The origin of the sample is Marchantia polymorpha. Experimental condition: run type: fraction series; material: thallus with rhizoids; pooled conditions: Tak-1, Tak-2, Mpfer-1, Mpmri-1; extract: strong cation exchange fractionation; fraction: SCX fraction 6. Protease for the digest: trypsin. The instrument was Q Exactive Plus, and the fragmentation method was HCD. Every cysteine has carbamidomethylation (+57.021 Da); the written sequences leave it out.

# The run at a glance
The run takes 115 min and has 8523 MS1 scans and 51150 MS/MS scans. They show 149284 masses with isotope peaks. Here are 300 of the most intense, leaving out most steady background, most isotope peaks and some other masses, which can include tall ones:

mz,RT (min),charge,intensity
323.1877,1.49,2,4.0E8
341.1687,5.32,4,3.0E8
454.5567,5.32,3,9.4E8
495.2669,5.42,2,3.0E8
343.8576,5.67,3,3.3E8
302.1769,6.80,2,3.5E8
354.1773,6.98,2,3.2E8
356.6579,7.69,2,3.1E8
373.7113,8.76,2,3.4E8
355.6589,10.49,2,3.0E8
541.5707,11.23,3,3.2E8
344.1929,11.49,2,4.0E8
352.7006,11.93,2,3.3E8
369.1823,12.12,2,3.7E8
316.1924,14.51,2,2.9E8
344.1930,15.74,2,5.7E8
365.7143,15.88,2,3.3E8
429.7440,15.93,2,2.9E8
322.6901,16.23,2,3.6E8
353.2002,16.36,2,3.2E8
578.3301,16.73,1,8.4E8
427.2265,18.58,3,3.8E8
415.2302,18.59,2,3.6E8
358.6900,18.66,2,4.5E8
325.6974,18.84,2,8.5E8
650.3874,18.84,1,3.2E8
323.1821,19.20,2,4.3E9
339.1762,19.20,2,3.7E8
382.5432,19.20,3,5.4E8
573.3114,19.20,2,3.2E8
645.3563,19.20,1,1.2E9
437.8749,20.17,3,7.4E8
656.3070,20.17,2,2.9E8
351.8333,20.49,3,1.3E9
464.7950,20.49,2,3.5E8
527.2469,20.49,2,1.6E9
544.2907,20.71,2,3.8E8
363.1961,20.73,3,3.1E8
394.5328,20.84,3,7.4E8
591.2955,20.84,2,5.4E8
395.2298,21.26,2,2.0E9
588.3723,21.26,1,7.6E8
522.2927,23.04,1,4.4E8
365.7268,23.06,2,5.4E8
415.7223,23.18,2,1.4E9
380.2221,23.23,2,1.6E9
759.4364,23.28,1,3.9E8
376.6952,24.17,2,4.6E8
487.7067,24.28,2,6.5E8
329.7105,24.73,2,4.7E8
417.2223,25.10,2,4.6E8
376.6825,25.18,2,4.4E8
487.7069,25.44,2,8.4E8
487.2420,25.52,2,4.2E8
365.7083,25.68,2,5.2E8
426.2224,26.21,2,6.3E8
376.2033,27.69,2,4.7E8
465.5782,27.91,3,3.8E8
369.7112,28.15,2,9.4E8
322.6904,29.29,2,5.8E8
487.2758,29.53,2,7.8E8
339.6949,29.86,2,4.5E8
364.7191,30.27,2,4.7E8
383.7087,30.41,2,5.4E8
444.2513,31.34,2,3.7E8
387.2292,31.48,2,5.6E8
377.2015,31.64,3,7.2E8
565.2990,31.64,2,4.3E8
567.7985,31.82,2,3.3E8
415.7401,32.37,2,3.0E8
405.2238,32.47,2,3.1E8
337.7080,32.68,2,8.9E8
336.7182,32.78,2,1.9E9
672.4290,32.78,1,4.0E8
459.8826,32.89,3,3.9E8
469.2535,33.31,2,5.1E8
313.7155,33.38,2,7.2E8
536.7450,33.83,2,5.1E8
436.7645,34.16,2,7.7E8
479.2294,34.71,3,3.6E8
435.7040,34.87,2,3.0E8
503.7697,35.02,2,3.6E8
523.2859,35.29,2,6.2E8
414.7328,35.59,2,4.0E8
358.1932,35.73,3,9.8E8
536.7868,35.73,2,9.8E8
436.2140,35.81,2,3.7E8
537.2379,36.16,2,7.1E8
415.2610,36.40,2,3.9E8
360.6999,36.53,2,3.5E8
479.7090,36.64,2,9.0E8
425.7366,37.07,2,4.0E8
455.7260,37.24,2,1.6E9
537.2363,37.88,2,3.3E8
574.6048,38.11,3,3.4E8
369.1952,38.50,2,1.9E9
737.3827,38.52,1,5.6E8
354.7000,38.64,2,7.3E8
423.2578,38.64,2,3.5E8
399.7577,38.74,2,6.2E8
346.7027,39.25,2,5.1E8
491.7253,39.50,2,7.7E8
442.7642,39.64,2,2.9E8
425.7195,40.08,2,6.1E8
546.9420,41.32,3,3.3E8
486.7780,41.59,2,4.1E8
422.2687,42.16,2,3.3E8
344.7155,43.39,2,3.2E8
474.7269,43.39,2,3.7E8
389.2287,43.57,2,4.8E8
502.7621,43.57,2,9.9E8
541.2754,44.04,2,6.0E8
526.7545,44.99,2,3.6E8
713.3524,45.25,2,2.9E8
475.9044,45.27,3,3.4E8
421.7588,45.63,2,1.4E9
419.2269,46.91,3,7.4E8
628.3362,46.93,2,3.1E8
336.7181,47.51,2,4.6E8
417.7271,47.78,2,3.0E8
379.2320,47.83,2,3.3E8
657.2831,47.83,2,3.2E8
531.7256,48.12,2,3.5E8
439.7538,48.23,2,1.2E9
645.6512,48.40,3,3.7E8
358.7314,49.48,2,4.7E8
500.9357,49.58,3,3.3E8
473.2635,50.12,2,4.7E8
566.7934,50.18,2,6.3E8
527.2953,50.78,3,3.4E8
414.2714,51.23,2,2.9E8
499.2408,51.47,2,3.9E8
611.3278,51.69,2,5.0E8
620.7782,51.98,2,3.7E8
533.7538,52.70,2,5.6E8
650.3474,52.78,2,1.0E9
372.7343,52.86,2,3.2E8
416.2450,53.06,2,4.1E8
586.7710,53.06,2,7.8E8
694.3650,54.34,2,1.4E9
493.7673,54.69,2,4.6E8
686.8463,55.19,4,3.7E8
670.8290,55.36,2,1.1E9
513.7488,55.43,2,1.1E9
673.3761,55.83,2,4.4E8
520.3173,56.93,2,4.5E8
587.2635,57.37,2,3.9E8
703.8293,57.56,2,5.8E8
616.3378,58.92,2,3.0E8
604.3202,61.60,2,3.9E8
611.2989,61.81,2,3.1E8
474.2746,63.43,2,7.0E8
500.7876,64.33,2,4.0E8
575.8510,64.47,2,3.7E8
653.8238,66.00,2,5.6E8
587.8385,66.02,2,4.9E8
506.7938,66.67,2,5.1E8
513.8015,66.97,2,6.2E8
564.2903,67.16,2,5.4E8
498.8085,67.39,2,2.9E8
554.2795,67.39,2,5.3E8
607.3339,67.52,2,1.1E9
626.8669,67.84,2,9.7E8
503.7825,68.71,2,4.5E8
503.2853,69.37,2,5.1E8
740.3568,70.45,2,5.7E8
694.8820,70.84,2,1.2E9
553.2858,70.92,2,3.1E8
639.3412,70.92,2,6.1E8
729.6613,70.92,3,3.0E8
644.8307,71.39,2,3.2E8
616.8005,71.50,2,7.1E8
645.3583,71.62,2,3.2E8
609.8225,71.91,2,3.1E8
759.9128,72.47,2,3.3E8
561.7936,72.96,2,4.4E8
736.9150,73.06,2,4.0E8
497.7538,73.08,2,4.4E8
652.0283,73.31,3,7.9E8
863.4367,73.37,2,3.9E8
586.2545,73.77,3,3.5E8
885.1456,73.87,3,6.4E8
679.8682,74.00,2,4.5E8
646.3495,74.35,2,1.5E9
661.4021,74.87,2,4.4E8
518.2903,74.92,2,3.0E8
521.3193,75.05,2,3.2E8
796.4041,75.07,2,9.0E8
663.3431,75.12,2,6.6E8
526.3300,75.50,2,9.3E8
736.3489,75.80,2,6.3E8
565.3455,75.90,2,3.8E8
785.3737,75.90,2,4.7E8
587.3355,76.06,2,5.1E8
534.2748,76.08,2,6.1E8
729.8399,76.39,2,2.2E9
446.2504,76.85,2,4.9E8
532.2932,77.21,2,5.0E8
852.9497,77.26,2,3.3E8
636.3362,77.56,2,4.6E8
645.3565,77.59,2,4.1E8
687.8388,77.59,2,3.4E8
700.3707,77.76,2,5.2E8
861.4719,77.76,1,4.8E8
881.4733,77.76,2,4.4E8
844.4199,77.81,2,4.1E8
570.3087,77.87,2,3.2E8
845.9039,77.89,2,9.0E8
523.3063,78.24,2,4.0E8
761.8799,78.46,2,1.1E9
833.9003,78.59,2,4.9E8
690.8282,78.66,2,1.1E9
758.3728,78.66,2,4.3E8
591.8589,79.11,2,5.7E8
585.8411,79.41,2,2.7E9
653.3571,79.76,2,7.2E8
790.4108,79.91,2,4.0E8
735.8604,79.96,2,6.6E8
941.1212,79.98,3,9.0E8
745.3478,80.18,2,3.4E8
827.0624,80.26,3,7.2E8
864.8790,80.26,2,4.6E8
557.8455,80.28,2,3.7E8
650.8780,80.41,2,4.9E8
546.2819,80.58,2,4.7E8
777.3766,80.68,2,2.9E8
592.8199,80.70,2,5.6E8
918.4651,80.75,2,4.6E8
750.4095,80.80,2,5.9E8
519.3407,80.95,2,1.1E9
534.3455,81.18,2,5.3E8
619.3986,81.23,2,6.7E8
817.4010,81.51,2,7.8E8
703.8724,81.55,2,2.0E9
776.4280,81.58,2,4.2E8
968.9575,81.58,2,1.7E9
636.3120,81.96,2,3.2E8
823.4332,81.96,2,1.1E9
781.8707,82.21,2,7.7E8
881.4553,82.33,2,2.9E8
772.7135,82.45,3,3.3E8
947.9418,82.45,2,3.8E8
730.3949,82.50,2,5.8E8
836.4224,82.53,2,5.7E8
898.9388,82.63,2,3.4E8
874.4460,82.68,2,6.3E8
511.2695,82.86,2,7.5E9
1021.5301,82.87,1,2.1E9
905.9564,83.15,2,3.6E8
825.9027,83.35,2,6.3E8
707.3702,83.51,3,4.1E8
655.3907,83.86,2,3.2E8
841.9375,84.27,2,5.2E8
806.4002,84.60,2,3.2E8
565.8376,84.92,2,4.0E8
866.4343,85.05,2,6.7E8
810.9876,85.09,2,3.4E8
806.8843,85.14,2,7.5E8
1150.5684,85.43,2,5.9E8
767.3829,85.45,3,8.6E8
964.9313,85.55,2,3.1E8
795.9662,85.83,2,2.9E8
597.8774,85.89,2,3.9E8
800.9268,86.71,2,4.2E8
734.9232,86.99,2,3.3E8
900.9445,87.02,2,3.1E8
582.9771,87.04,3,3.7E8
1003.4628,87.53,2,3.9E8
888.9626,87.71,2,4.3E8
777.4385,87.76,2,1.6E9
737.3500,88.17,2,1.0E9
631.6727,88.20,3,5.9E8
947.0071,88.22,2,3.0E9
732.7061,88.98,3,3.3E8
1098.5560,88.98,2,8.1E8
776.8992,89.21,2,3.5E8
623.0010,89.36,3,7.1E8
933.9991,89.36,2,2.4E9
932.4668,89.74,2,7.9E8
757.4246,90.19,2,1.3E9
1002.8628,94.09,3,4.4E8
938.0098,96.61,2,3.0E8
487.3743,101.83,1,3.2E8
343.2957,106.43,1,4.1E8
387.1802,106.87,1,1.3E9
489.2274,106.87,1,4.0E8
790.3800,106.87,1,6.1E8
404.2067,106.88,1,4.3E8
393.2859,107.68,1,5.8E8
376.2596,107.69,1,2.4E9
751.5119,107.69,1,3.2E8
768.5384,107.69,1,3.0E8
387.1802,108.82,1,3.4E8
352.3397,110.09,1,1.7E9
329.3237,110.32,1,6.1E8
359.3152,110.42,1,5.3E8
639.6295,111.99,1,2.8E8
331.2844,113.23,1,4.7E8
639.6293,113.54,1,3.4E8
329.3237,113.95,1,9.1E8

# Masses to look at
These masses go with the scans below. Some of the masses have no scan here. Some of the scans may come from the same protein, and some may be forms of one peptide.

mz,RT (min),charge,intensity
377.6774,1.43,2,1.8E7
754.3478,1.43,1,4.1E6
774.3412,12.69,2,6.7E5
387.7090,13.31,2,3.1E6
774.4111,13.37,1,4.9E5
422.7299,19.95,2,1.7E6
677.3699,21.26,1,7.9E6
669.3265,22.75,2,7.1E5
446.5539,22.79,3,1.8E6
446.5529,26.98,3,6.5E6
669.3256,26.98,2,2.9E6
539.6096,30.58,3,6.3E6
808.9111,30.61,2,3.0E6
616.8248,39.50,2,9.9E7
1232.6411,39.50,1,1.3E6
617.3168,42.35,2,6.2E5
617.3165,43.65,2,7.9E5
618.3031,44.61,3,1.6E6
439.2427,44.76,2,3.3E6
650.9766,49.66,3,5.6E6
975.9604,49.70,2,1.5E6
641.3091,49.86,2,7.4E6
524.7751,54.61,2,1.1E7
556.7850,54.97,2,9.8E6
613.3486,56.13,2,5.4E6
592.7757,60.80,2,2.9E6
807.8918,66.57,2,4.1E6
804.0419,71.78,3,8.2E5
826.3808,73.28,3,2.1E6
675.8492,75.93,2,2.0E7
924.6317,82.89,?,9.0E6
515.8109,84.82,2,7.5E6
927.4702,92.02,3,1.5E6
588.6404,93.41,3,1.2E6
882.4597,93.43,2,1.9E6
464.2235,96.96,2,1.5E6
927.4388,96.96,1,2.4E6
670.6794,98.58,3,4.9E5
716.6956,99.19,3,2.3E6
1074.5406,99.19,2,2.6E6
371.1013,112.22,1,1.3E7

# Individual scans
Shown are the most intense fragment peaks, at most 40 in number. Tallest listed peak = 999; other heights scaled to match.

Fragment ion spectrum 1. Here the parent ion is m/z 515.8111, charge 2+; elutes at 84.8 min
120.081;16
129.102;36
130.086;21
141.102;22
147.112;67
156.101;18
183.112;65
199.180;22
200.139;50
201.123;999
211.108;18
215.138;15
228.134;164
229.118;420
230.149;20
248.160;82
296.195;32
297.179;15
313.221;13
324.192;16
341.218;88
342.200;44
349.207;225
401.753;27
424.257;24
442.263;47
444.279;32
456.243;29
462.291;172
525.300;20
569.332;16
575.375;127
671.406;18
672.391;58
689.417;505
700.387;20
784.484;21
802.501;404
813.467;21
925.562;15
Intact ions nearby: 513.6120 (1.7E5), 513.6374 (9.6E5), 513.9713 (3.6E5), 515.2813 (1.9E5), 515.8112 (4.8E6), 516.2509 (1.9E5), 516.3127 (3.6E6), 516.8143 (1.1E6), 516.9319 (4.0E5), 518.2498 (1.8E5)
Best candidate: DLINILTTK, probability 0.99
Source protein: SM/Sec1-family protein (Mp_6g07760, A0AAF6BPN0)
Fragment ions: a2 at 201.123; y6 at 689.417; b2 at 229.118; y7 at 802.501; y3 at 349.207; y4 at 462.291; internal-IN at 228.134; y5 at 575.375; internal-LIN at 341.218; y2 at 248.160; y1 at 147.112; y6-NH3 at 672.391; internal-IN-CO at 200.139; internal-NILT at 442.263; b3 at 342.200; y1-H2O at 129.102; y4-H2O at 444.279; b4 at 456.243; y7^2 at 401.753; y1-NH3 at 130.086; y7-H2O at 784.484; y2-H2O at 230.149; b2-H2O at 211.108; y6-H2O at 671.406; b3-H2O at 324.192; b5 at 569.332; internal-LT at 215.138

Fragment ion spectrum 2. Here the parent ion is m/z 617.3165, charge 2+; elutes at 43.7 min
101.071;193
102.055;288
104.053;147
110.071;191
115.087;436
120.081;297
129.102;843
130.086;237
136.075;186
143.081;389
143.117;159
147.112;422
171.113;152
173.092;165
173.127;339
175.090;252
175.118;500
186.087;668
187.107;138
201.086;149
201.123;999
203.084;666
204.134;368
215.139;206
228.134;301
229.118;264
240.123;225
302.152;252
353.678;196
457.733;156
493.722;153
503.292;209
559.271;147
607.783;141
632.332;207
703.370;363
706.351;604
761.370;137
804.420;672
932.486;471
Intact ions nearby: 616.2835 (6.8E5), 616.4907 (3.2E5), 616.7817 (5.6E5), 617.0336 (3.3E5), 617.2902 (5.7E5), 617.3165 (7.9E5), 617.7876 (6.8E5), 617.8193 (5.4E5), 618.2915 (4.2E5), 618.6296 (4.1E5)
Best candidate: MAVQTAQ[Deamidated]TGGLR, probability 0.99
Source protein: CCHC-type domain-containing protein (Mp_1g02250, A0AAF6AKN3)
Fragment ions: y8 at 804.420; b2 at 203.084; y1 at 175.118; y7 at 703.370; internal-GGL at 228.134; b3 at 302.152; a2 at 175.090; y5 at 503.292; y6 at 632.332; immonium Q at 101.071; y9-H2O^2 at 457.733; immonium M at 104.053

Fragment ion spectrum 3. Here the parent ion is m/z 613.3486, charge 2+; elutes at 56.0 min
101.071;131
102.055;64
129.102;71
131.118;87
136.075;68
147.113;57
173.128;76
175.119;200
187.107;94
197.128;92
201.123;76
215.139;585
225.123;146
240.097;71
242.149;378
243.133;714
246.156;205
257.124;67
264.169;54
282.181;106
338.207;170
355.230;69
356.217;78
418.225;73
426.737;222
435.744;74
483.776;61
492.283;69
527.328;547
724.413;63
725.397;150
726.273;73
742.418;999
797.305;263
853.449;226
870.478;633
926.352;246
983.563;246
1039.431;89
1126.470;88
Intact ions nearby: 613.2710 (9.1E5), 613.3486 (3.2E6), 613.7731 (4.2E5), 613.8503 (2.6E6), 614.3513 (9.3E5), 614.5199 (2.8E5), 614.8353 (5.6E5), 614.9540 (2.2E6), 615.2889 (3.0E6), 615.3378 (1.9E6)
Best candidate: ELLQQSPALAR, probability 0.99
Source protein: Prefoldin subunit 3 (AXG93_115s1160, A0A176W5V8)
Fragment ions: y7 at 742.418; b2 at 243.133; y8 at 870.478; a2 at 215.139; y5 at 527.328; internal-LQ at 242.149; y9 at 983.563; y8-NH3 at 853.449; y8-H2O^2 at 426.737; y2 at 246.156; y1 at 175.119; b3-H2O at 338.207; y7-NH3 at 725.397; b2-H2O at 225.123; immonium Q at 101.071; internal-PAL at 282.181; b3 at 356.217; y8^2 at 435.744; y9^2 at 492.283; internal-LLQ at 355.230; internal-QQ at 257.124; a1 at 102.055; y7-H2O at 724.413; y9-NH3^2 at 483.776; y5^2 at 264.169

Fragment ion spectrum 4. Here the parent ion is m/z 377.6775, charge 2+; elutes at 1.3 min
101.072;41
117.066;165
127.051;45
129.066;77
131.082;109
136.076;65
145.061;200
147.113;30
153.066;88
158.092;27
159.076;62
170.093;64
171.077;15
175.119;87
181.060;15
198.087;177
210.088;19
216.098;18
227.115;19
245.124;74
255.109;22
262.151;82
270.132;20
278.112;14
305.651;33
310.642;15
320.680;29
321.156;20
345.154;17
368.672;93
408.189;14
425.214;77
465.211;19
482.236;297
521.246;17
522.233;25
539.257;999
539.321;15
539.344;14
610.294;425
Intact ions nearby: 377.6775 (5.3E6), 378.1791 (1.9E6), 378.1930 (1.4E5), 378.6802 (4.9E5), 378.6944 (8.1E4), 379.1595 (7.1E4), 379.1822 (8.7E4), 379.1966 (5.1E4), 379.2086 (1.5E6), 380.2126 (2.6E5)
Best candidate: GSAGGYSR, probability 0.99
Source protein: CCHC-type domain-containing protein (Mp_1g02250, A0AAF6AKN3)
Fragment ions: y5 at 539.257; y6 at 610.294; y4 at 482.236; b2 at 145.061; b3-H2O at 198.087; a2 at 117.066; internal-SA-CO at 131.082; precursor-H2O^2 at 368.672; y1 at 175.119; y2 at 262.151; y3 at 425.214; internal-AG at 129.066; y2-NH3 at 245.124; immonium Y at 136.076; internal-SA at 159.076; b2-H2O at 127.051; internal-AG-CO at 101.072; y6^2 at 305.651; y1-NH3 at 158.092; y5-NH3 at 522.233; b4-H2O at 255.109; y5^2 at 270.132; y4-NH3 at 465.211; b3 at 216.098; y5-H2O at 521.246; internal-GGY at 278.112; y3-NH3 at 408.189

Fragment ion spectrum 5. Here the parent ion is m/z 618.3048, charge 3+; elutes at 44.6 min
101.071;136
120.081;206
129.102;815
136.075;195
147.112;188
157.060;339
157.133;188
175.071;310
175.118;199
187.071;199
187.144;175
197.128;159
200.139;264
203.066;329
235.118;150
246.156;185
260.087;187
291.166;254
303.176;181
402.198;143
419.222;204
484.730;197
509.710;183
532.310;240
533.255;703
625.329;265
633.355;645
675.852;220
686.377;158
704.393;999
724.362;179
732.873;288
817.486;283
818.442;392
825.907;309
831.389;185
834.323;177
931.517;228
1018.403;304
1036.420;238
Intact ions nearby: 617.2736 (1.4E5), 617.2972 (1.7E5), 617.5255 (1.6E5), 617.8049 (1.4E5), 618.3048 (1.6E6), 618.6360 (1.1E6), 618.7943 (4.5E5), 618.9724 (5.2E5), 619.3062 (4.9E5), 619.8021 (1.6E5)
Best candidate: AKTEECDTTLATLQGSK, probability 0.99
Source protein: Prefoldin subunit 3 (AXG93_115s1160, A0A176W5V8)
Fragment ions: y7 at 704.393; y1-H2O at 129.102; y6 at 633.355; b9-H2O at 1018.403; y8 at 817.486; b2 at 200.139; y3 at 291.166; y5 at 532.310; b9 at 1036.420; y4 at 419.222; y1 at 147.112; b9-H2O^2 at 509.710; b7 at 834.323; y7-H2O at 686.377; y4-NH3 at 402.198; immonium Q at 101.071

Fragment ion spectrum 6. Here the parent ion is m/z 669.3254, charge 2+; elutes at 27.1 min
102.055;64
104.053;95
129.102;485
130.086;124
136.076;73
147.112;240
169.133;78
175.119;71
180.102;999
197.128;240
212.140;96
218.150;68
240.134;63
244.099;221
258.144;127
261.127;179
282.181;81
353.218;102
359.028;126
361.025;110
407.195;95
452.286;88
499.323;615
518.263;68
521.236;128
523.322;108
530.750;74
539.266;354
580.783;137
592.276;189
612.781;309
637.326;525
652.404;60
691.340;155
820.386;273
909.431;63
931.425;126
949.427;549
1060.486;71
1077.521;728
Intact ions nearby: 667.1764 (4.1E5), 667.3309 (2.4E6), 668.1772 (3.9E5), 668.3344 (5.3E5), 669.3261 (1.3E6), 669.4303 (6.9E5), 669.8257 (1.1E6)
Best candidate: LM[Oxidation]KEEVANMEK, probability 0.99
Source protein: CCHC-type domain-containing protein (Mp_1g02250, A0AAF6AKN3)
Fragment ions: y9 at 1077.521; y8 at 949.427; precursor-CH4SO^2 at 637.326; y1-H2O at 129.102; y9^2 at 539.266; y10^2 at 612.781; y7 at 820.386; y1 at 147.112; b2-CH4SO at 197.128; y5 at 592.276; b2 at 261.127; y6 at 691.340; y10-CH4SO^2 at 580.783; y4 at 521.236; y2-H2O at 258.144; y8-H2O at 931.425; y1-NH3 at 130.086; y3 at 407.195; immonium M at 104.053; y9-NH3^2 at 530.750; y9-NH3 at 1060.486; b4 at 518.263; immonium E at 102.055

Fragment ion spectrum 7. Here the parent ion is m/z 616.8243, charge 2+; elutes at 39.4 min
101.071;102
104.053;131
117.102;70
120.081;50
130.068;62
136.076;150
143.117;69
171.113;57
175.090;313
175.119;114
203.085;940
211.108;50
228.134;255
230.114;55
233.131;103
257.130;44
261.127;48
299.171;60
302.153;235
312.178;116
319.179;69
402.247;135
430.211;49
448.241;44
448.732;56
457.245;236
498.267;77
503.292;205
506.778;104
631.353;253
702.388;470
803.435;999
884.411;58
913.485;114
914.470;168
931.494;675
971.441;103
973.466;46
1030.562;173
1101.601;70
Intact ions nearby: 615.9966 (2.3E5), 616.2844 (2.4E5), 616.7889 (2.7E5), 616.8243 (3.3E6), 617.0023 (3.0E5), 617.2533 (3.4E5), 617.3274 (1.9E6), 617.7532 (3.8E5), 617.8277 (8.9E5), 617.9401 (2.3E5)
Relative to scan 2, the neutral mass is about 0.98 Da lighter. Shared peaks include that scan's b2, b3, y1 and y5. Moved by the same mass: that scan's y6 to 631.353, y7 to 702.388, y8 to 803.435.
Best candidate: MAVQTAQTGGLR, probability 0.99
Source protein: CCHC-type domain-containing protein (Mp_1g02250, A0AAF6AKN3)
Fragment ions: y8 at 803.435; b2 at 203.085; y9 at 931.494; y7 at 702.388; a2 at 175.090; internal-VQ at 228.134; y6 at 631.353; y9-H2O^2 at 457.245; b3 at 302.153; y5 at 503.292; y10 at 1030.562; y9-NH3 at 914.470; y4 at 402.247; immonium M at 104.053; y1 at 175.119; y9-H2O at 913.485; y10-H2O^2 at 506.778; immonium Q at 101.071; y11 at 1101.601; internal-AV-CO at 143.117; internal-AVQ at 299.171; internal-AV at 171.113; internal-QT at 230.114; b4 at 430.211

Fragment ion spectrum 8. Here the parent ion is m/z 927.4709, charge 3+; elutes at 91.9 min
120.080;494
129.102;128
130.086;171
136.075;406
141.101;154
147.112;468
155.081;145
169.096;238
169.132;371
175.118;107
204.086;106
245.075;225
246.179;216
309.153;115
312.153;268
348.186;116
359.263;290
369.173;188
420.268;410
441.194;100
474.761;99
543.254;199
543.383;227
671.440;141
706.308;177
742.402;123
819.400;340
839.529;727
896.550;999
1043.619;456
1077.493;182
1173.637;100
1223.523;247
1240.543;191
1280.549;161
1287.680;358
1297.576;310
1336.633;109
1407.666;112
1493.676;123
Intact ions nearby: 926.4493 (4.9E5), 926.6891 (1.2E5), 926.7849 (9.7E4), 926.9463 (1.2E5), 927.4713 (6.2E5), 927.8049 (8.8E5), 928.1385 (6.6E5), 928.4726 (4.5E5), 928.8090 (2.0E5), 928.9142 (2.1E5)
Best candidate: APPNYYLSGNYGPVDEFGPAQAILVK, probability 0.99
Source protein: carotenoid 9,10-dioxygenase (AXG93_4875s1080, A0A176WMU8)
Fragment ions: y9 at 896.550; y8 at 839.529; immonium F at 120.080; y1 at 147.112; y10 at 1043.619; y8^2 at 420.268; immonium Y at 136.075; y12 at 1287.680; b7 at 819.400; b12 at 1297.576; y3 at 359.263; internal-PVD at 312.153; b11-NH3 at 1223.523; b2 at 169.096; y5 at 543.383; internal-DE at 245.075; y2 at 246.179; b5 at 543.254; b11 at 1240.543; internal-GPVD at 369.173; b10 at 1077.493; b6 at 706.308; y1-NH3 at 130.086; b12-NH3 at 1280.549; a2 at 141.101; internal-GP at 155.081; y6 at 671.440; y1-H2O at 129.102; y14^2 at 742.402; internal-PPN at 309.153; internal-PVDE at 441.194

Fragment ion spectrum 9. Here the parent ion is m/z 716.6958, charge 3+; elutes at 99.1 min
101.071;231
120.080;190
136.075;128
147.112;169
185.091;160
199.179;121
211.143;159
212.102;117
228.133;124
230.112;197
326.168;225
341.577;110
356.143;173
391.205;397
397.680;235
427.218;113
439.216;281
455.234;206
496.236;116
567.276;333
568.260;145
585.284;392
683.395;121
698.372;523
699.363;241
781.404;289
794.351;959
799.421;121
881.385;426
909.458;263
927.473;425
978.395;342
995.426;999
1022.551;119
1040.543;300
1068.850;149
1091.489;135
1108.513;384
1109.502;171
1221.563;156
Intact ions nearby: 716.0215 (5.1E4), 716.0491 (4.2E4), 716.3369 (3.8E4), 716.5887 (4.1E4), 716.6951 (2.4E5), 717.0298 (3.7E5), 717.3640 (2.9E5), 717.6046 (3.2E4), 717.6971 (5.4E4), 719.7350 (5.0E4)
Best candidate: DPLTSALTQLLNSPEEYEK, probability 0.99
Source protein: SHSP domain-containing protein (AXG93_2912s1170, A0A176WFV3)
Fragment ions: y8 at 995.426; y6 at 794.351; b7 at 698.372; y7 at 881.385; b9 at 927.473; b6 at 585.284; y9 at 1108.513; y8-NH3 at 978.395; b6-H2O at 567.276; b8-H2O at 781.404; y3 at 439.216; b9-H2O at 909.458; y6^2 at 397.680; immonium Q at 101.071; b3 at 326.168; internal-TQ at 230.112; internal-PEE at 356.143; y1 at 147.112; a2 at 185.091; internal-PL at 211.143; y4 at 568.260; y9-NH3 at 1091.489; immonium Y at 136.075; internal-LN at 228.133; b8 at 799.421; b10-H2O at 1022.551; internal-TQ-H2O at 212.102; b5-H2O at 496.236; b4 at 427.218

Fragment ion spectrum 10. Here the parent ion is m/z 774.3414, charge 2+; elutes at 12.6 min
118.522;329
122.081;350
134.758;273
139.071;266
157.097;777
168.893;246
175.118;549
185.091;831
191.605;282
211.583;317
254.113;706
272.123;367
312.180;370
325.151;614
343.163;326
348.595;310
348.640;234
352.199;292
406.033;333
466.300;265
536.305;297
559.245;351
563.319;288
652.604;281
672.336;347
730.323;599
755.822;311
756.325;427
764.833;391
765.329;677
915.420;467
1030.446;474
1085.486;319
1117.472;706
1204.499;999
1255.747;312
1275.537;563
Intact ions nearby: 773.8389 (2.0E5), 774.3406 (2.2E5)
Best candidate: SPSASSDNESSSVHR at M+1, probability 0.99
Source protein: SM/Sec1-family protein (Mp_6g07760, A0AAF6BPN0)
Fragment ions: y11 at 1204.499; b2 at 185.091; a2 at 157.097; b3-H2O at 254.113; y10 at 1117.472; precursor-NH3^2 at 765.329; b4-H2O at 325.151; y14^2 at 730.323; y12 at 1275.537; y1 at 175.118; y9 at 1030.446; y8 at 915.420; precursor-H2O^2 at 764.833; y2 at 312.180; b3 at 272.123; y10^2 at 559.245; y6 at 672.336; b4 at 343.163

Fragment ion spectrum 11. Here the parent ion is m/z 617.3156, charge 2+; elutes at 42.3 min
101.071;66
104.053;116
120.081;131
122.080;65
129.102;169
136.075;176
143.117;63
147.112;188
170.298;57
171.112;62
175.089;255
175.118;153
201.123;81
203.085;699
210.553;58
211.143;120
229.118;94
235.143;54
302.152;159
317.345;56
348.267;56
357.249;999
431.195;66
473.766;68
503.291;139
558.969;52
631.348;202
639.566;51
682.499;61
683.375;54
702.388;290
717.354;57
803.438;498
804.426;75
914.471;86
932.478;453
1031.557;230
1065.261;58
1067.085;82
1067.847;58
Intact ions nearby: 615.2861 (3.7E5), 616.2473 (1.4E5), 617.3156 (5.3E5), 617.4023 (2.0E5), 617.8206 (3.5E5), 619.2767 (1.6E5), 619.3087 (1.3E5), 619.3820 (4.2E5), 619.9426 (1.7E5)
The same precursor as scan 2. A modification may sit on another residue here, which would move the fragments between the two sites. Recurring here: that scan's b2, b3, y1 and y5.
Best candidate: MAVQ[Deamidated]TAQTGGLR, probability 0.99
Source protein: CCHC-type domain-containing protein (Mp_1g02250, A0AAF6AKN3)
Fragment ions: b2 at 203.085; y8 at 803.438; y9 at 932.478; y7 at 702.388; a2 at 175.089; y10 at 1031.557; y6 at 631.348; b3 at 302.152; y1 at 175.118; y5 at 503.291; immonium M at 104.053; internal-VQ[Deamidated] at 229.118; y9-H2O at 914.471; internal-VQ[Deamidated]-CO at 201.123; immonium Q at 101.071; b4 at 431.195; internal-AV-CO at 143.117; internal-AV at 171.112

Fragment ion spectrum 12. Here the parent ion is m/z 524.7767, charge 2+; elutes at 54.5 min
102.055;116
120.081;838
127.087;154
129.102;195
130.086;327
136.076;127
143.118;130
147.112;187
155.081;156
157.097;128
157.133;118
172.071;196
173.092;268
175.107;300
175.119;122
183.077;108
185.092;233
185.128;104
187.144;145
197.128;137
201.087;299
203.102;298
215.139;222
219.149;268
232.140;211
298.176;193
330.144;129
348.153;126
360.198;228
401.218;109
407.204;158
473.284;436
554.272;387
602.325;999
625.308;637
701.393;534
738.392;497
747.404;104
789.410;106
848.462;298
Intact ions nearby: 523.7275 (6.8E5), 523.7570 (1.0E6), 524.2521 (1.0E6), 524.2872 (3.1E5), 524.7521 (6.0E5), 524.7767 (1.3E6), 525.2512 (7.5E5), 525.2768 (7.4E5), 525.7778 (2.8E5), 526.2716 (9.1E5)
Best candidate: EAFVELQGR, probability 0.99
Source protein: Prefoldin subunit 3 (AXG93_115s1160, A0A176W5V8)
Fragment ions: y5 at 602.325; immonium F at 120.081; y6 at 701.393; y4 at 473.284; b2 at 201.087; y7 at 848.462; a2 at 173.092; y3 at 360.198; y2 at 232.140; b3-H2O at 330.144; b3 at 348.153; y1 at 175.119; a1 at 102.055; b2-H2O at 183.077

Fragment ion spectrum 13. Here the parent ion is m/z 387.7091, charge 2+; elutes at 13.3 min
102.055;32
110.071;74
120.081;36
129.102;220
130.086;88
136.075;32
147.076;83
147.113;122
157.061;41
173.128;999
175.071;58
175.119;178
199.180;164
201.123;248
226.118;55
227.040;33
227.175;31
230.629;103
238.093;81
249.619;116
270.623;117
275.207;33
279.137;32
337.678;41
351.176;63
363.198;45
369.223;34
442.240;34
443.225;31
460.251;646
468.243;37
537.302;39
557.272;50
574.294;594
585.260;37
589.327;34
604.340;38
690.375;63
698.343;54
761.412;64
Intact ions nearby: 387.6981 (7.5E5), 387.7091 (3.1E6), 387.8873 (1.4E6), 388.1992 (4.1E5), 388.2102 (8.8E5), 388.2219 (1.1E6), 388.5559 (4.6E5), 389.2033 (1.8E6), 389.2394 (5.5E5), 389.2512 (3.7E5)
Best candidate: SLNPSTR, probability 0.95
Source protein: SHSP domain-containing protein (AXG93_2912s1170, A0A176WFV3)
Fragment ions: a2 at 173.128; y4 at 460.251; y5 at 574.294; b2 at 201.123; y1 at 175.119; y4^2 at 230.629; y5-NH3 at 557.272; y3 at 363.198; y4-H2O at 442.240; y5-NH3^2 at 279.137; y4-NH3 at 443.225

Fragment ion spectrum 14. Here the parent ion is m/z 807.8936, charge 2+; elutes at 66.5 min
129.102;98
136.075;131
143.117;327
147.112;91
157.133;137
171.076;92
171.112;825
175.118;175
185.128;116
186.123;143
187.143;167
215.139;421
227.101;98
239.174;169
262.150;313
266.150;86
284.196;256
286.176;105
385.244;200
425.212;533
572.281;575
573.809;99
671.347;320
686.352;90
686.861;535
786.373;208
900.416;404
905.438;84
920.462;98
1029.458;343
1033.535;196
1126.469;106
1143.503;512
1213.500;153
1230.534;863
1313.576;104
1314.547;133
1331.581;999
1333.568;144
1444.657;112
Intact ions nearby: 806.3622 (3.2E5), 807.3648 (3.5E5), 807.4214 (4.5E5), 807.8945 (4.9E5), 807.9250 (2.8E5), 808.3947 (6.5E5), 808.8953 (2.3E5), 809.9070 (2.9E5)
Best candidate: VAITSNENDVFYSR, probability 0.99
Source protein: BFN domain-containing protein (AXG93_4485s1230, A0A176WIE1)
Fragment ions: y11 at 1331.581; y10 at 1230.534; b2 at 171.112; y4 at 572.281; y3 at 425.212; y9 at 1143.503; internal-IT at 215.139; y7 at 900.416; y8 at 1029.458; a2 at 143.117; y5 at 671.347; y2 at 262.150; b3 at 284.196; y6 at 786.373; b4 at 385.244; y1 at 175.118; internal-IT-CO at 187.143; y10-NH3 at 1213.500; internal-AI-CO at 157.133; y11-NH3 at 1314.547; immonium Y at 136.075; internal-AI at 185.128; y12 at 1444.657; y9-NH3 at 1126.469; internal-AIT at 286.176; y11-H2O at 1313.576

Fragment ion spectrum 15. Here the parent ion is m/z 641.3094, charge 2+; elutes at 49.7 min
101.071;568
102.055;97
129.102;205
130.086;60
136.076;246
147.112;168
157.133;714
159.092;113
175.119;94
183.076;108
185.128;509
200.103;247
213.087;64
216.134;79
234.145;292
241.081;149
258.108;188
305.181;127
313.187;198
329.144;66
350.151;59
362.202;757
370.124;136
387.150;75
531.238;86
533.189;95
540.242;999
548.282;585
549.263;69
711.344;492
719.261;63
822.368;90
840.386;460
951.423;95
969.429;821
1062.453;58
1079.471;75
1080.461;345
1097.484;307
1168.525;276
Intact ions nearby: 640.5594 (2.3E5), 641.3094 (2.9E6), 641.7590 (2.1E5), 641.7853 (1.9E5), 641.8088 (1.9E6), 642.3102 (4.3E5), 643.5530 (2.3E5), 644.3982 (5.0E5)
Best candidate: LAQEEYWGASK, probability 0.99
Source protein: carotenoid 9,10-dioxygenase (AXG93_4875s1080, A0A176WMU8)
Fragment ions: y9-H2O^2 at 540.242; y8 at 969.429; y4 at 362.202; a2 at 157.133; y5 at 548.282; immonium Q at 101.071; b2 at 185.128; y6 at 711.344; y7 at 840.386; y9-NH3 at 1080.461; y9 at 1097.484; y2 at 234.145; y10 at 1168.525; internal-AQ at 200.103; immonium Y at 136.076; y1-H2O at 129.102; b3 at 313.187; internal-QE at 258.108; y1 at 147.112; y3 at 305.181; immonium W at 159.092; immonium E at 102.055; y8-H2O at 951.423; y7-H2O at 822.368; y2-H2O at 216.134; y9-H2O at 1079.471; internal-QEE at 387.150; internal-AQE at 329.144; y1-NH3 at 130.086; internal-YW at 350.151

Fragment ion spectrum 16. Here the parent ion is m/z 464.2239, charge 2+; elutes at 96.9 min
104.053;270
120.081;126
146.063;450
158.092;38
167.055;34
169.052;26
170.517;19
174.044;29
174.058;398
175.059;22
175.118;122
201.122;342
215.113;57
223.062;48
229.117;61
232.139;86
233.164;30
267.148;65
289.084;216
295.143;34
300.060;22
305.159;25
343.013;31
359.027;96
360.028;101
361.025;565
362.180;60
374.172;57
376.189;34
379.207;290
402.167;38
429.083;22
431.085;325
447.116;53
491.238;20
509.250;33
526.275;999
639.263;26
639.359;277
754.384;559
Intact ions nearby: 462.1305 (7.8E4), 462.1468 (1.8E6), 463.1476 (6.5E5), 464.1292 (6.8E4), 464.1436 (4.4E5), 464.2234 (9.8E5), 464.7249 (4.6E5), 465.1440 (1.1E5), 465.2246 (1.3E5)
Best candidate: [Acetyl]-MDIFFGR, probability 0.99
Source protein: SHSP domain-containing protein (AXG93_2912s1170, A0A176WFV3)
Fragment ions: y4 at 526.275; y6 at 754.384; a1 at 146.063; b1 at 174.058; internal-DI-CO at 201.122; y3 at 379.207; y5 at 639.359; immonium M at 104.053; b2 at 289.084; immonium F at 120.081; y1 at 175.118; y2 at 232.139; internal-FF-CO at 267.148; internal-DI at 229.117; y3-NH3 at 362.180; y2-NH3 at 215.113; a3 at 374.172; b3 at 402.167; y1-NH3 at 158.092; internal-FF at 295.143; y4-NH3 at 509.250; b1 13C at 175.059

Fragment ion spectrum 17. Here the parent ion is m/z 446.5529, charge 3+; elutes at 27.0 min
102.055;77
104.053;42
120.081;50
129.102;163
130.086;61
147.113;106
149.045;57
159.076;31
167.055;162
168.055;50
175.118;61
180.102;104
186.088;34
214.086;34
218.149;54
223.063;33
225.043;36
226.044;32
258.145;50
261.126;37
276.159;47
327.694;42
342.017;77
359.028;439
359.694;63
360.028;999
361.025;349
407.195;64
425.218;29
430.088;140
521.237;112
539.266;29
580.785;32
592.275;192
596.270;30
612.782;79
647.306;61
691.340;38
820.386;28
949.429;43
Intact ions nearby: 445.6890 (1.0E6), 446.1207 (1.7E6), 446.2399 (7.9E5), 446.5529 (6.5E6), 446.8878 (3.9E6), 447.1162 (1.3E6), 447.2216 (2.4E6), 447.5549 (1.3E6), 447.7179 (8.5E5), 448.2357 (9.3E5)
Same neutral mass as scan 6, at another charge and at about the same time. Shared peaks include that scan's y3, y4, y5, y6, y7, y8, y9^2 and y10^2.
Best candidate: LM[Oxidation]KEEVANMEK, probability 0.99
Source protein: CCHC-type domain-containing protein (Mp_1g02250, A0AAF6AKN3)
Fragment ions: y5 at 592.275; y1-H2O at 129.102; y4 at 521.237; y1 at 147.113; y10^2 at 612.782; immonium E at 102.055; y3 at 407.195; y1-NH3 at 130.086; b5 at 647.306; y2-H2O at 258.145; y8 at 949.429; immonium M at 104.053; y6 at 691.340; b2 at 261.126; y10-CH4SO^2 at 580.785; b10^2 at 596.270; precursor-CH4SO^3 at 425.218; y9^2 at 539.266; y7 at 820.386

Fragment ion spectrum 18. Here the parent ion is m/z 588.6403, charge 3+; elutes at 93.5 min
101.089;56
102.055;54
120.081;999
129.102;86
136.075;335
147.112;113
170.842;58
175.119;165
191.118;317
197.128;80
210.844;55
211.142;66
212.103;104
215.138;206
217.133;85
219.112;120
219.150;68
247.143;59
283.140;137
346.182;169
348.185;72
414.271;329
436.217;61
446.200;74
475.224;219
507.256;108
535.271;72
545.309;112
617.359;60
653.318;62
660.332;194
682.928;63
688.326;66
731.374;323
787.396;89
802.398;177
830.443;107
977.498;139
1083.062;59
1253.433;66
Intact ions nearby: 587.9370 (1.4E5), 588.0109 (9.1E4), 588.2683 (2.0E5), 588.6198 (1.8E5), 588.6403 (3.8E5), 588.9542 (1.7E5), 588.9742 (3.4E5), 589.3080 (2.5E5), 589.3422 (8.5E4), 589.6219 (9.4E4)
Best candidate: ELPNAYVFVADMPGLK, probability 0.99
Source protein: a variant or close relative of SHSP domain-containing protein (AXG93_2912s1170, A0A176WFV3)
Fragment ions: immonium F at 120.081; immonium Y at 136.075; y4 at 414.271; y7 at 731.374; a2 at 215.138; y6 at 660.332; y9 at 977.498; internal-PNA at 283.140; y1 at 147.112; y5 at 545.309; b5-H2O at 507.256; y8 at 830.443; internal-PN at 212.103; b7 at 787.396; y1-H2O at 129.102; internal-PNAY at 446.200; internal-VF-CO at 219.150; internal-LP at 211.142; b6 at 688.326; b4-H2O at 436.217; internal-VF at 247.143; a1 at 102.055

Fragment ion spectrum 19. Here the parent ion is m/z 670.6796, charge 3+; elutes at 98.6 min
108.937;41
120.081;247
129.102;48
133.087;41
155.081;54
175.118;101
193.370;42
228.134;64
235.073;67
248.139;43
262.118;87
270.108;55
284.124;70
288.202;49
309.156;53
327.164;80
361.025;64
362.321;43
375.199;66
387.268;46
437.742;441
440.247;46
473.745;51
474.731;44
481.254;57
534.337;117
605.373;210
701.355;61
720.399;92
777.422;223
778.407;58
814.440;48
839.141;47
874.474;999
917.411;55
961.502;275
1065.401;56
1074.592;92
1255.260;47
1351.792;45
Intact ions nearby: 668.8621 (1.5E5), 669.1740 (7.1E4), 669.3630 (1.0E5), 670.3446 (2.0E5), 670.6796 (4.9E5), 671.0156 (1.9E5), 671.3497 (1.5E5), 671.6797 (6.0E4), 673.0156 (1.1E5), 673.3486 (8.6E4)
Best candidate: no peptide assigned

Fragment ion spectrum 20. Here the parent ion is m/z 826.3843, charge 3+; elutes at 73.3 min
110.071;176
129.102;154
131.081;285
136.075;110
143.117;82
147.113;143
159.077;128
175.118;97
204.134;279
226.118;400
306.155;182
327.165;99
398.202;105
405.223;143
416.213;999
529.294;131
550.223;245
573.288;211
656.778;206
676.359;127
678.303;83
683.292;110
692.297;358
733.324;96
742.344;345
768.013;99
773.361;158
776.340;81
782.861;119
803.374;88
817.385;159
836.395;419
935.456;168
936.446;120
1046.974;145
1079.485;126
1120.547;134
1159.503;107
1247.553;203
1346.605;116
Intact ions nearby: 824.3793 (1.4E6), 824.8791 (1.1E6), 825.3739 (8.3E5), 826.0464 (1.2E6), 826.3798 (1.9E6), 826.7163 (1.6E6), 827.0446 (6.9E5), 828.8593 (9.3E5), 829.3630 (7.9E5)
Best candidate: SAPQTYQGHDGDVNAVCFLPDGK at M+1, probability 0.90
Source protein: Uncharacterized protein (Mp_6g16090, A0AAF6BSK7)
Fragment ions: y4 at 416.213; y7 at 836.395; internal-PQ at 226.118; a2 at 131.081; y2 at 204.134; immonium H at 110.071; y8 at 935.456; y1-H2O at 129.102; y19^2 at 1046.974; y1 at 147.113; y10 at 1120.547; y5 at 529.294; b2 at 159.077; y6 at 676.359; b20^2 at 1079.485; immonium Y at 136.075; y4-H2O at 398.202; internal-PQT at 327.165

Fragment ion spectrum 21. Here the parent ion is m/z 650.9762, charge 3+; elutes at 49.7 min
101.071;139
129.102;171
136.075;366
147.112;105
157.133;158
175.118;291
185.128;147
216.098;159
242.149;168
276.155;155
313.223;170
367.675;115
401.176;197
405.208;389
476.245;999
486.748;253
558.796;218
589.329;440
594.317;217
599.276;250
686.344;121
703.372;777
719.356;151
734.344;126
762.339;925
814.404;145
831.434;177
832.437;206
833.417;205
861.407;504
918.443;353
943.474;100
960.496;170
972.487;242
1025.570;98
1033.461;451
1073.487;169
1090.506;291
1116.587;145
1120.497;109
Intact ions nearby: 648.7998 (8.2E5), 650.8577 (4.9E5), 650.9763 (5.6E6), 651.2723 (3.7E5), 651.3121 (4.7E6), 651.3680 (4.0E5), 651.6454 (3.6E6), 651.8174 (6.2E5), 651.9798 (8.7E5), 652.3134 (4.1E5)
Best candidate: DERPTYVGDSQNLATER, probability 0.99
Source protein: CCHC-type domain-containing protein (AXG93_4452s1030, A0A176VWA8)
Fragment ions: y4 at 476.245; b6 at 762.339; y6 at 703.372; b7 at 861.407; b9 at 1033.461; y5 at 589.329; y3 at 405.208; immonium Y at 136.075; y10 at 1090.506; y1 at 175.118; b5 at 599.276; a7 at 833.417; b3 at 401.176; y7 at 831.434; y10-NH3 at 1073.487; internal-SQ at 216.098; internal-LA-CO at 157.133; internal-LA at 185.128; y7-NH3 at 814.404; immonium Q at 101.071; a6 at 734.344; y6-NH3 at 686.344; b10 at 1120.497

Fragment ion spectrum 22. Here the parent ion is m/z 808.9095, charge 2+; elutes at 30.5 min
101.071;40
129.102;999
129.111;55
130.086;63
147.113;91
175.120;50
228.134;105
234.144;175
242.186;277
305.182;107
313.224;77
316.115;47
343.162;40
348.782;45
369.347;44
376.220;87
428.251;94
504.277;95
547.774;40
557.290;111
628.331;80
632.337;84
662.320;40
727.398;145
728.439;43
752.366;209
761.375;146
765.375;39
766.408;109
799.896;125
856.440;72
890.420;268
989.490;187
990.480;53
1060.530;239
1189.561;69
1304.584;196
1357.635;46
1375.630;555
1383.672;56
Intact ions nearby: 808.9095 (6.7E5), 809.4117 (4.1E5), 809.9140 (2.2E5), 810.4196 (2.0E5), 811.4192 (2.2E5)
Best candidate: LKADEAVEEQQAASK, probability 0.99
Source protein: CCHC-type domain-containing protein (AXG93_4452s1030, A0A176VWA8)
Fragment ions: y1-H2O at 129.102; y13 at 1375.630; b2 at 242.186; y8 at 890.420; y10 at 1060.530; y14^2 at 752.366; y12 at 1304.584; y9 at 989.490; y2 at 234.144; y7 at 761.375; b7 at 727.398; precursor-H2O^2 at 799.896; b5 at 557.290; y3 at 305.182; y5 at 504.277; b4 at 428.251; y1 at 147.113; y4 at 376.220; y6 at 632.337; b6 at 628.331; b3 at 313.224; b8 at 856.440; y11 at 1189.561; y1-NH3 at 130.086; b13 at 1383.672; internal-ADE at 316.115; y13-H2O at 1357.635; immonium Q at 101.071

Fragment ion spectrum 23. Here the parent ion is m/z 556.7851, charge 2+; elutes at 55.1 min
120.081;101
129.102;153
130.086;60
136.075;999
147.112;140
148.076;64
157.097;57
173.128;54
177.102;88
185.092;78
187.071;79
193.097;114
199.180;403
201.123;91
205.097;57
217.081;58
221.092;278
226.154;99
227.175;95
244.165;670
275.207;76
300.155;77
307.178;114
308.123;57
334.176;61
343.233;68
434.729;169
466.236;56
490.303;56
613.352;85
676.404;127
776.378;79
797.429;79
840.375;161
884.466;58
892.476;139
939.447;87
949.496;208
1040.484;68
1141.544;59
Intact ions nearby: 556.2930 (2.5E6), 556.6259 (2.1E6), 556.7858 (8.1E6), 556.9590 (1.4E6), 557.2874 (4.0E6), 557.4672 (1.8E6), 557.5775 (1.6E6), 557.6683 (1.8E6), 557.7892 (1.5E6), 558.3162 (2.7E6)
Best candidate: YGSESVFVPK, probability 0.99
Source protein: carotenoid 9,10-dioxygenase (AXG93_4875s1080, A0A176WMU8)
Fragment ions: immonium Y at 136.075; y2 at 244.165; b2 at 221.092; y9 at 949.496; y1-H2O at 129.102; y1 at 147.112; y8 at 892.476; y6 at 676.404; a2 at 193.097; immonium F at 120.081; y2-H2O at 226.154; y3 at 343.233; internal-SVF at 334.176; y1-NH3 at 130.086; internal-SE at 217.081; b3 at 308.123; y4 at 490.303

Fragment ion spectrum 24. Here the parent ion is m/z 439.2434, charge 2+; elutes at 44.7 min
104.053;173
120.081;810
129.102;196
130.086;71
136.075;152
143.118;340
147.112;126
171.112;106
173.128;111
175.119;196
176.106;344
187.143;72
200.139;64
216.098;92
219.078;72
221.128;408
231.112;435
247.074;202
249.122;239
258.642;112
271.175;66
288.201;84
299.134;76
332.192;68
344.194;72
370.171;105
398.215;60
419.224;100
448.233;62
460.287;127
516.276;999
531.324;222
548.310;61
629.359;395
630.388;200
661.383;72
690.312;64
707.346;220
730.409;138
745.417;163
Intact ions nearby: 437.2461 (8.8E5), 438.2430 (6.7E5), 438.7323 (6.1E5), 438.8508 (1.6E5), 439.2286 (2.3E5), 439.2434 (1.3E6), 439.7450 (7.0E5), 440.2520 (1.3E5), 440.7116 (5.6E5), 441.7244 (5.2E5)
Best candidate: FTLPSNAK, probability 0.99
Source protein: SHSP domain-containing protein (AXG93_2912s1170, A0A176WFV3)
Fragment ions: y5 at 516.276; immonium F at 120.081; b2-H2O at 231.112; a2 at 221.128; y6 at 629.359; b2 at 249.122; y1-H2O at 129.102; y7 at 730.409; y1 at 147.112; y5^2 at 258.642; internal-PSNA at 370.171; y4 at 419.224; internal-PSN at 299.134; b3-H2O at 344.194; y1-NH3 at 130.086; y3 at 332.192; y2-H2O at 200.139

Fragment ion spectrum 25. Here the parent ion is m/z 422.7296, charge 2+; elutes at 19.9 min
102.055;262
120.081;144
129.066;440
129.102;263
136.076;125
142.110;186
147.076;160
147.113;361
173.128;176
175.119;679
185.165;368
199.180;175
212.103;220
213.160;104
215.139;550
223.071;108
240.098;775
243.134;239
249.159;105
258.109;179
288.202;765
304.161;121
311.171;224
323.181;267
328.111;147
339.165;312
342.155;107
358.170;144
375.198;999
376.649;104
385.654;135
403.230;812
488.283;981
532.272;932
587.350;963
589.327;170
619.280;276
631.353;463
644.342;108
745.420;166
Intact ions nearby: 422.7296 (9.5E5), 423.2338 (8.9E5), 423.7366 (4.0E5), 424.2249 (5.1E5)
Best candidate: EQVIAER, probability 0.98
Source protein: CCHC-type domain-containing protein (Mp_1g02250, A0AAF6AKN3)
Fragment ions: y3 at 375.198; y4 at 488.283; y5 at 587.350; b2-H2O at 240.098; y1 at 175.119; b3-H2O at 339.165; a1 at 102.055; b2 at 258.109; y3-NH3 at 358.170; y2 at 304.161

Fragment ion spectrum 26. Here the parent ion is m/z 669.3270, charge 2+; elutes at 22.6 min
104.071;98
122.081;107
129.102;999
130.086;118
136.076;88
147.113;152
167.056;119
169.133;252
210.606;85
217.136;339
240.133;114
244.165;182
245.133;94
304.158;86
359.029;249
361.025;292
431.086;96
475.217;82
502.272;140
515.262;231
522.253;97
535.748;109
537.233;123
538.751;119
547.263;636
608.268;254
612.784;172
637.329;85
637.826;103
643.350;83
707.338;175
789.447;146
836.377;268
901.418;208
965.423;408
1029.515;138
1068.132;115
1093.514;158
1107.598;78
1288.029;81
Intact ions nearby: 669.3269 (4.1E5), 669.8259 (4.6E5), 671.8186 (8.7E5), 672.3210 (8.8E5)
Best candidate: LMKEEVANM[Oxidation]EK, probability 0.99
Source protein: CCHC-type domain-containing protein (Mp_1g02250, A0AAF6AKN3)
Fragment ions: y1-H2O at 129.102; y9^2 at 547.263; y8 at 965.423; a2 at 217.136; y7 at 836.377; y5 at 608.268; y9-CH4SO^2 at 515.262; y6 at 707.338; y10^2 at 612.784; y9 at 1093.514; y1 at 147.113; b4 at 502.272; y9-CH4SO at 1029.515; y4 at 537.233; y9-NH3^2 at 538.751; y1-NH3 at 130.086; precursor-CH4SO^2 13C at 637.826; b2 at 245.133; precursor-CH4SO^2 at 637.329

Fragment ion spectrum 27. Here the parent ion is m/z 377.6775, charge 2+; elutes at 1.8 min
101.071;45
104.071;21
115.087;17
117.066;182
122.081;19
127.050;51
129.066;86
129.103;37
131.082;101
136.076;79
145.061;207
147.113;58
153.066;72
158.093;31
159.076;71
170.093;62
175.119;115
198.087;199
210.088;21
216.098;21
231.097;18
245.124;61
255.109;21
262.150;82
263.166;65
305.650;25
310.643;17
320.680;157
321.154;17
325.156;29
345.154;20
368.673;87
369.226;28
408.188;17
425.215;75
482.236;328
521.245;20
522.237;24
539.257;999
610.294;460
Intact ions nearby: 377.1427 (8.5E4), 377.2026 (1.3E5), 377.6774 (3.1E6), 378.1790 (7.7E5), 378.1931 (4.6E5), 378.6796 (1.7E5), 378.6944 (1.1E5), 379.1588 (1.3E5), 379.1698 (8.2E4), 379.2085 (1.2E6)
Same precursor as scan 4. Shared peaks include scan 4's b3, y1, y2, y3, y4, y5, y6 and y6^2.
Best candidate: GSAGGYSR, probability 0.99
Source protein: CCHC-type domain-containing protein (Mp_1g02250, A0AAF6AKN3)
Fragment ions: y5 at 539.257; y6 at 610.294; y4 at 482.236; b2 at 145.061; b3-H2O at 198.087; a2 at 117.066; y1 at 175.119; internal-SA-CO at 131.082; precursor-H2O^2 at 368.673; internal-AG at 129.066; y2 at 262.150; immonium Y at 136.076; y3 at 425.215; internal-SA at 159.076; y2-NH3 at 245.124; b2-H2O at 127.050; internal-AG-CO at 101.071; y1-NH3 at 158.093; y6^2 at 305.650; b3 at 216.098; b4-H2O at 255.109; y5-H2O at 521.245; y3-NH3 at 408.188

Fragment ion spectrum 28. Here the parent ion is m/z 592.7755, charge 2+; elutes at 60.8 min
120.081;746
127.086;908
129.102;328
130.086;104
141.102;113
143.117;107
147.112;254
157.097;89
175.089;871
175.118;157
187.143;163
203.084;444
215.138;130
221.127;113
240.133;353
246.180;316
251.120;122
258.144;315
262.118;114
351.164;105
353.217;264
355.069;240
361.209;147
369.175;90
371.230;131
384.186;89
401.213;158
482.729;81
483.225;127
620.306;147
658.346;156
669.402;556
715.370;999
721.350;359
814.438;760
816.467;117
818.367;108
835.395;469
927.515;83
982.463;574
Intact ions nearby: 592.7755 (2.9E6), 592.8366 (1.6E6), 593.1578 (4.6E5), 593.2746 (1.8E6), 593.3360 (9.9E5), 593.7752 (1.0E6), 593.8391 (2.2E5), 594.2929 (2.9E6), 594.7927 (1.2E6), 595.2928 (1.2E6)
Best candidate: AMFNTCVDVK, probability 0.99
Source protein: SHSP domain-containing protein (AXG93_2912s1170, A0A176WFV3)
Fragment ions: a2 at 175.089; immonium F at 120.081; y8 at 982.463; y7 at 835.395; b2 at 203.084; y6 at 721.350; y1-H2O at 129.102; y2 at 246.180; y1 at 147.112; y5 at 620.306; y3 at 361.209; y8-NH3^2 at 483.225; internal-FN at 262.118; y7-NH3 at 818.367; y1-NH3 at 130.086; y8-H2O^2 at 482.729
Likely also present: GVTIVGGSIPER/2 at m/z 592.84, with b2 at 157.097; y1 at 175.118; b3 at 258.144; b4 at 371.230; y3 at 401.213; y6 at 658.346; y7 at 715.370; y8 at 814.438

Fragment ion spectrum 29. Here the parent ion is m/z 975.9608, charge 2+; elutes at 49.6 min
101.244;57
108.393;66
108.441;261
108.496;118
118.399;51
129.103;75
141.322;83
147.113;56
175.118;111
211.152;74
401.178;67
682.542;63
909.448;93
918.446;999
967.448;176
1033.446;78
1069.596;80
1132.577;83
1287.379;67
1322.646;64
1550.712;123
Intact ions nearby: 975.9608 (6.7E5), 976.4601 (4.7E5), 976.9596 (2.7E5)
The same neutral mass as scan 21, in a different charge state and at about the same time. The peaks in common include scan 21's b3, b9 and y1.
Best candidate: DERPTYVGDSQNLATER, probability 0.90
Source protein: CCHC-type domain-containing protein (AXG93_4452s1030, A0A176VWA8)
Fragment ions: b8 at 918.446; precursor-NH3^2 at 967.448; y1 at 175.118; y16-H2O^2 at 909.448; b9 at 1033.446; b3 at 401.178

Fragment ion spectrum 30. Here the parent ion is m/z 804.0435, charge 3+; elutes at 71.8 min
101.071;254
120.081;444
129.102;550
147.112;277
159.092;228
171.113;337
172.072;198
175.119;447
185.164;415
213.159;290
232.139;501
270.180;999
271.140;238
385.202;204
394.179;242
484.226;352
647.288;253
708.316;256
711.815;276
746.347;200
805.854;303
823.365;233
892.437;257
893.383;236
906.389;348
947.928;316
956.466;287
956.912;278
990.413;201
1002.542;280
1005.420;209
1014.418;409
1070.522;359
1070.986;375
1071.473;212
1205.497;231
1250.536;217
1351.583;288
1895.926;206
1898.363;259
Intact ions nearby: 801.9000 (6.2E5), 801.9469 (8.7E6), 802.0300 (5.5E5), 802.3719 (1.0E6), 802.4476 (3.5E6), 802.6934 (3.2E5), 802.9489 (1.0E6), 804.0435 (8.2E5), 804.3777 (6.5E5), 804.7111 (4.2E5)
Best candidate: LGVLDTSNGMATANTAM[Oxidation]VYHDGR, probability 0.99
Source protein: carotenoid 9,10-dioxygenase (AXG93_4875s1080, A0A176WMU8)
Fragment ions: b3 at 270.180; y2 at 232.139; y1 at 175.119; internal-VL-CO at 185.164; y19^2 at 1014.418; y20^2 at 1070.986; y4 at 484.226; y17^2 at 906.389; b2 at 171.113; y18-H2O^2 at 947.928; y15^2 at 805.854; internal-VL at 213.159; y12 at 1351.583; y18^2 at 956.912; y13^2 at 711.815; y5 at 647.288; y7 at 893.383; y11 at 1250.536; y19-H2O^2 at 1005.420; y6 at 746.347; internal-NG at 172.072

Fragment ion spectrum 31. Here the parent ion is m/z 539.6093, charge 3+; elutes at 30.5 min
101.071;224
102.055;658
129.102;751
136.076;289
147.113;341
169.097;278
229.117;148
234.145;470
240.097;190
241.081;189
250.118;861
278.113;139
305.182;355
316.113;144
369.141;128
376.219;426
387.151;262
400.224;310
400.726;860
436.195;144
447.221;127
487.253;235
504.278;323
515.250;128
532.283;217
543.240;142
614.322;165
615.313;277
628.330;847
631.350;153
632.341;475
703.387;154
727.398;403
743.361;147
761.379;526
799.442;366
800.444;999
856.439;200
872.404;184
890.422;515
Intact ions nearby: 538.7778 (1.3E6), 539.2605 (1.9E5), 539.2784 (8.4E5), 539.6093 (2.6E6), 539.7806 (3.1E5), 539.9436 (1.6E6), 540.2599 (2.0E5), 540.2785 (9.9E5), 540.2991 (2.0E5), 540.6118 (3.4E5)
Same neutral mass as scan 22, in a different charge state and at about the same time. Shared peaks include that scan's y1, y2, y3, y4, y5, y6, y7 and y8.
Best candidate: LKADEAVEEQQAASK, probability 0.99
Source protein: CCHC-type domain-containing protein (AXG93_4452s1030, A0A176VWA8)
Fragment ions: b6 at 628.330; y1-H2O at 129.102; immonium E at 102.055; y7 at 761.379; y8 at 890.422; y6 at 632.341; y2 at 234.145; y4 at 376.219; b7 at 727.398; y3 at 305.182; y1 at 147.113; y5 at 504.278; y6-NH3 at 615.313; internal-EEQ at 387.151; y5-NH3 at 487.253; immonium Q at 101.071; b8 at 856.439; y8-H2O at 872.404; y6-H2O at 614.322; internal-VE at 229.117; y7-H2O at 743.361; internal-ADE at 316.113; internal-EEQ-H2O at 369.141

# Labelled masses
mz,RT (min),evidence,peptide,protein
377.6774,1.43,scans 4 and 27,GSAGGYSR,CCHC-type domain-containing protein (A0AAF6AKN3)
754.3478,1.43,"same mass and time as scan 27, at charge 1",GSAGGYSR,CCHC-type domain-containing protein (A0AAF6AKN3)
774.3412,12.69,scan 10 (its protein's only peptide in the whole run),SPSASSDNESSSVHR at M+1,SM/Sec1-family protein (A0AAF6BPN0) (rests on one peptide)
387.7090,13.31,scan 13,SLNPSTR,SHSP domain-containing protein (A0A176WFV3)
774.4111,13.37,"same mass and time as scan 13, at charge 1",SLNPSTR,SHSP domain-containing protein (A0A176WFV3)
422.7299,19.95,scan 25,EQVIAER,CCHC-type domain-containing protein (A0AAF6AKN3)
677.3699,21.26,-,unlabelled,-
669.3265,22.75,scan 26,LMKEEVANM[Oxidation]EK,CCHC-type domain-containing protein (A0AAF6AKN3)
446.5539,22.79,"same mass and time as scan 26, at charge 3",LMKEEVANM[Oxidation]EK,CCHC-type domain-containing protein (A0AAF6AKN3)
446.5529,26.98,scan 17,LM[Oxidation]KEEVANMEK,CCHC-type domain-containing protein (A0AAF6AKN3)
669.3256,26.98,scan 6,LM[Oxidation]KEEVANMEK,CCHC-type domain-containing protein (A0AAF6AKN3)
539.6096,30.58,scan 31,LKADEAVEEQQAASK,CCHC-type domain-containing protein (A0A176VWA8)
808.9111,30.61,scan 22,LKADEAVEEQQAASK,CCHC-type domain-containing protein (A0A176VWA8)
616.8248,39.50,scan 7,MAVQTAQTGGLR,CCHC-type domain-containing protein (A0AAF6AKN3)
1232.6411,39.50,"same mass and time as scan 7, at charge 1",MAVQTAQTGGLR,CCHC-type domain-containing protein (A0AAF6AKN3)
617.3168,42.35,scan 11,MAVQ[Deamidated]TAQTGGLR,CCHC-type domain-containing protein (A0AAF6AKN3)
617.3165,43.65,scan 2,MAVQTAQ[Deamidated]TGGLR,CCHC-type domain-containing protein (A0AAF6AKN3)
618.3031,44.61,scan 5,AKTEECDTTLATLQGSK,Prefoldin subunit 3 (A0A176W5V8)
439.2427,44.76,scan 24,FTLPSNAK,SHSP domain-containing protein (A0A176WFV3)
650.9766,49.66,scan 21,DERPTYVGDSQNLATER,CCHC-type domain-containing protein (A0A176VWA8)
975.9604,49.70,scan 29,DERPTYVGDSQNLATER,CCHC-type domain-containing protein (A0A176VWA8)
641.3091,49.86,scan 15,LAQEEYWGASK,"carotenoid 9,10-dioxygenase (A0A176WMU8)"
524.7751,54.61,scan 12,EAFVELQGR,Prefoldin subunit 3 (A0A176W5V8)
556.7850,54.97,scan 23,YGSESVFVPK,"carotenoid 9,10-dioxygenase (A0A176WMU8)"
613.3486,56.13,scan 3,ELLQQSPALAR,Prefoldin subunit 3 (A0A176W5V8)
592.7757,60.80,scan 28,AMFNTCVDVK,SHSP domain-containing protein (A0A176WFV3)
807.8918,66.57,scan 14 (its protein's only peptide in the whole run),VAITSNENDVFYSR,BFN domain-containing protein (A0A176WIE1) (rests on one peptide)
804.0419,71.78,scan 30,LGVLDTSNGMATANTAM[Oxidation]VYHDGR,"carotenoid 9,10-dioxygenase (A0A176WMU8)"
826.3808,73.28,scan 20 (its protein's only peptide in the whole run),SAPQTYQGHDGDVNAVCFLPDGK at M+1,Uncharacterized protein (A0AAF6BSK7) (rests on one peptide)
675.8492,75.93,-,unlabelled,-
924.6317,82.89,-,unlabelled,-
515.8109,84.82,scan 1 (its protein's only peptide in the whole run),DLINILTTK,SM/Sec1-family protein (A0AAF6BPN0) (rests on one peptide)
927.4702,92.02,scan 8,APPNYYLSGNYGPVDEFGPAQAILVK,"carotenoid 9,10-dioxygenase (A0A176WMU8)"
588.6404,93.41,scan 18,ELPNAYVFVADMPGLK,a variant or close relative of SHSP domain-containing protein (A0A176WFV3)
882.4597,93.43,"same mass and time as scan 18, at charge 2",ELPNAYVFVADMPGLK,a variant or close relative of SHSP domain-containing protein (A0A176WFV3)
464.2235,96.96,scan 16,[Acetyl]-MDIFFGR,SHSP domain-containing protein (A0A176WFV3)
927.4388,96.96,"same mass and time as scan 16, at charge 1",[Acetyl]-MDIFFGR,SHSP domain-containing protein (A0A176WFV3)
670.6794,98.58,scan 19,unlabelled,-
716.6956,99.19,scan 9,DPLTSALTQLLNSPEEYEK,SHSP domain-containing protein (A0A176WFV3)
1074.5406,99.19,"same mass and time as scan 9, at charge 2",DPLTSALTQLLNSPEEYEK,SHSP domain-containing protein (A0A176WFV3)
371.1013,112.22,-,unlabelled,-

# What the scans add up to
- Scans 1 and 10: 2 peptides of SM/Sec1-family protein (Mp_6g07760, A0AAF6BPN0). These scans cover residues 405-413 and 528-542 of its 643 residues.
- Scans 2, 4, 6, 7, 11, 17, 25, 26 and 27: 4 peptides of CCHC-type domain-containing protein (Mp_1g02250, A0AAF6AKN3). These scans cover residues 46-52, 108-118, 130-141 and 339-346 of its 350 residues.
- Scans 3, 5 and 12: 3 peptides of Prefoldin subunit 3 (AXG93_115s1160, A0A176W5V8). These scans cover residues 8-16, 124-140 and 156-166 of its 174 residues.
- Scans 8, 15, 23 and 30: 4 peptides of carotenoid 9,10-dioxygenase (AXG93_4875s1080, A0A176WMU8). These scans cover residues 61-86, 207-217, 242-264 and 546-555 of its 638 residues.
- Scans 9, 13, 16, 18, 24 and 28: 6 peptides of SHSP domain-containing protein (AXG93_2912s1170, A0A176WFV3) or of its close relatives.
- Scans 21, 22, 29 and 31: 2 peptides of CCHC-type domain-containing protein (AXG93_4452s1030, A0A176VWA8). These scans cover residues 187-201 and 1036-1052 of its 1258 residues.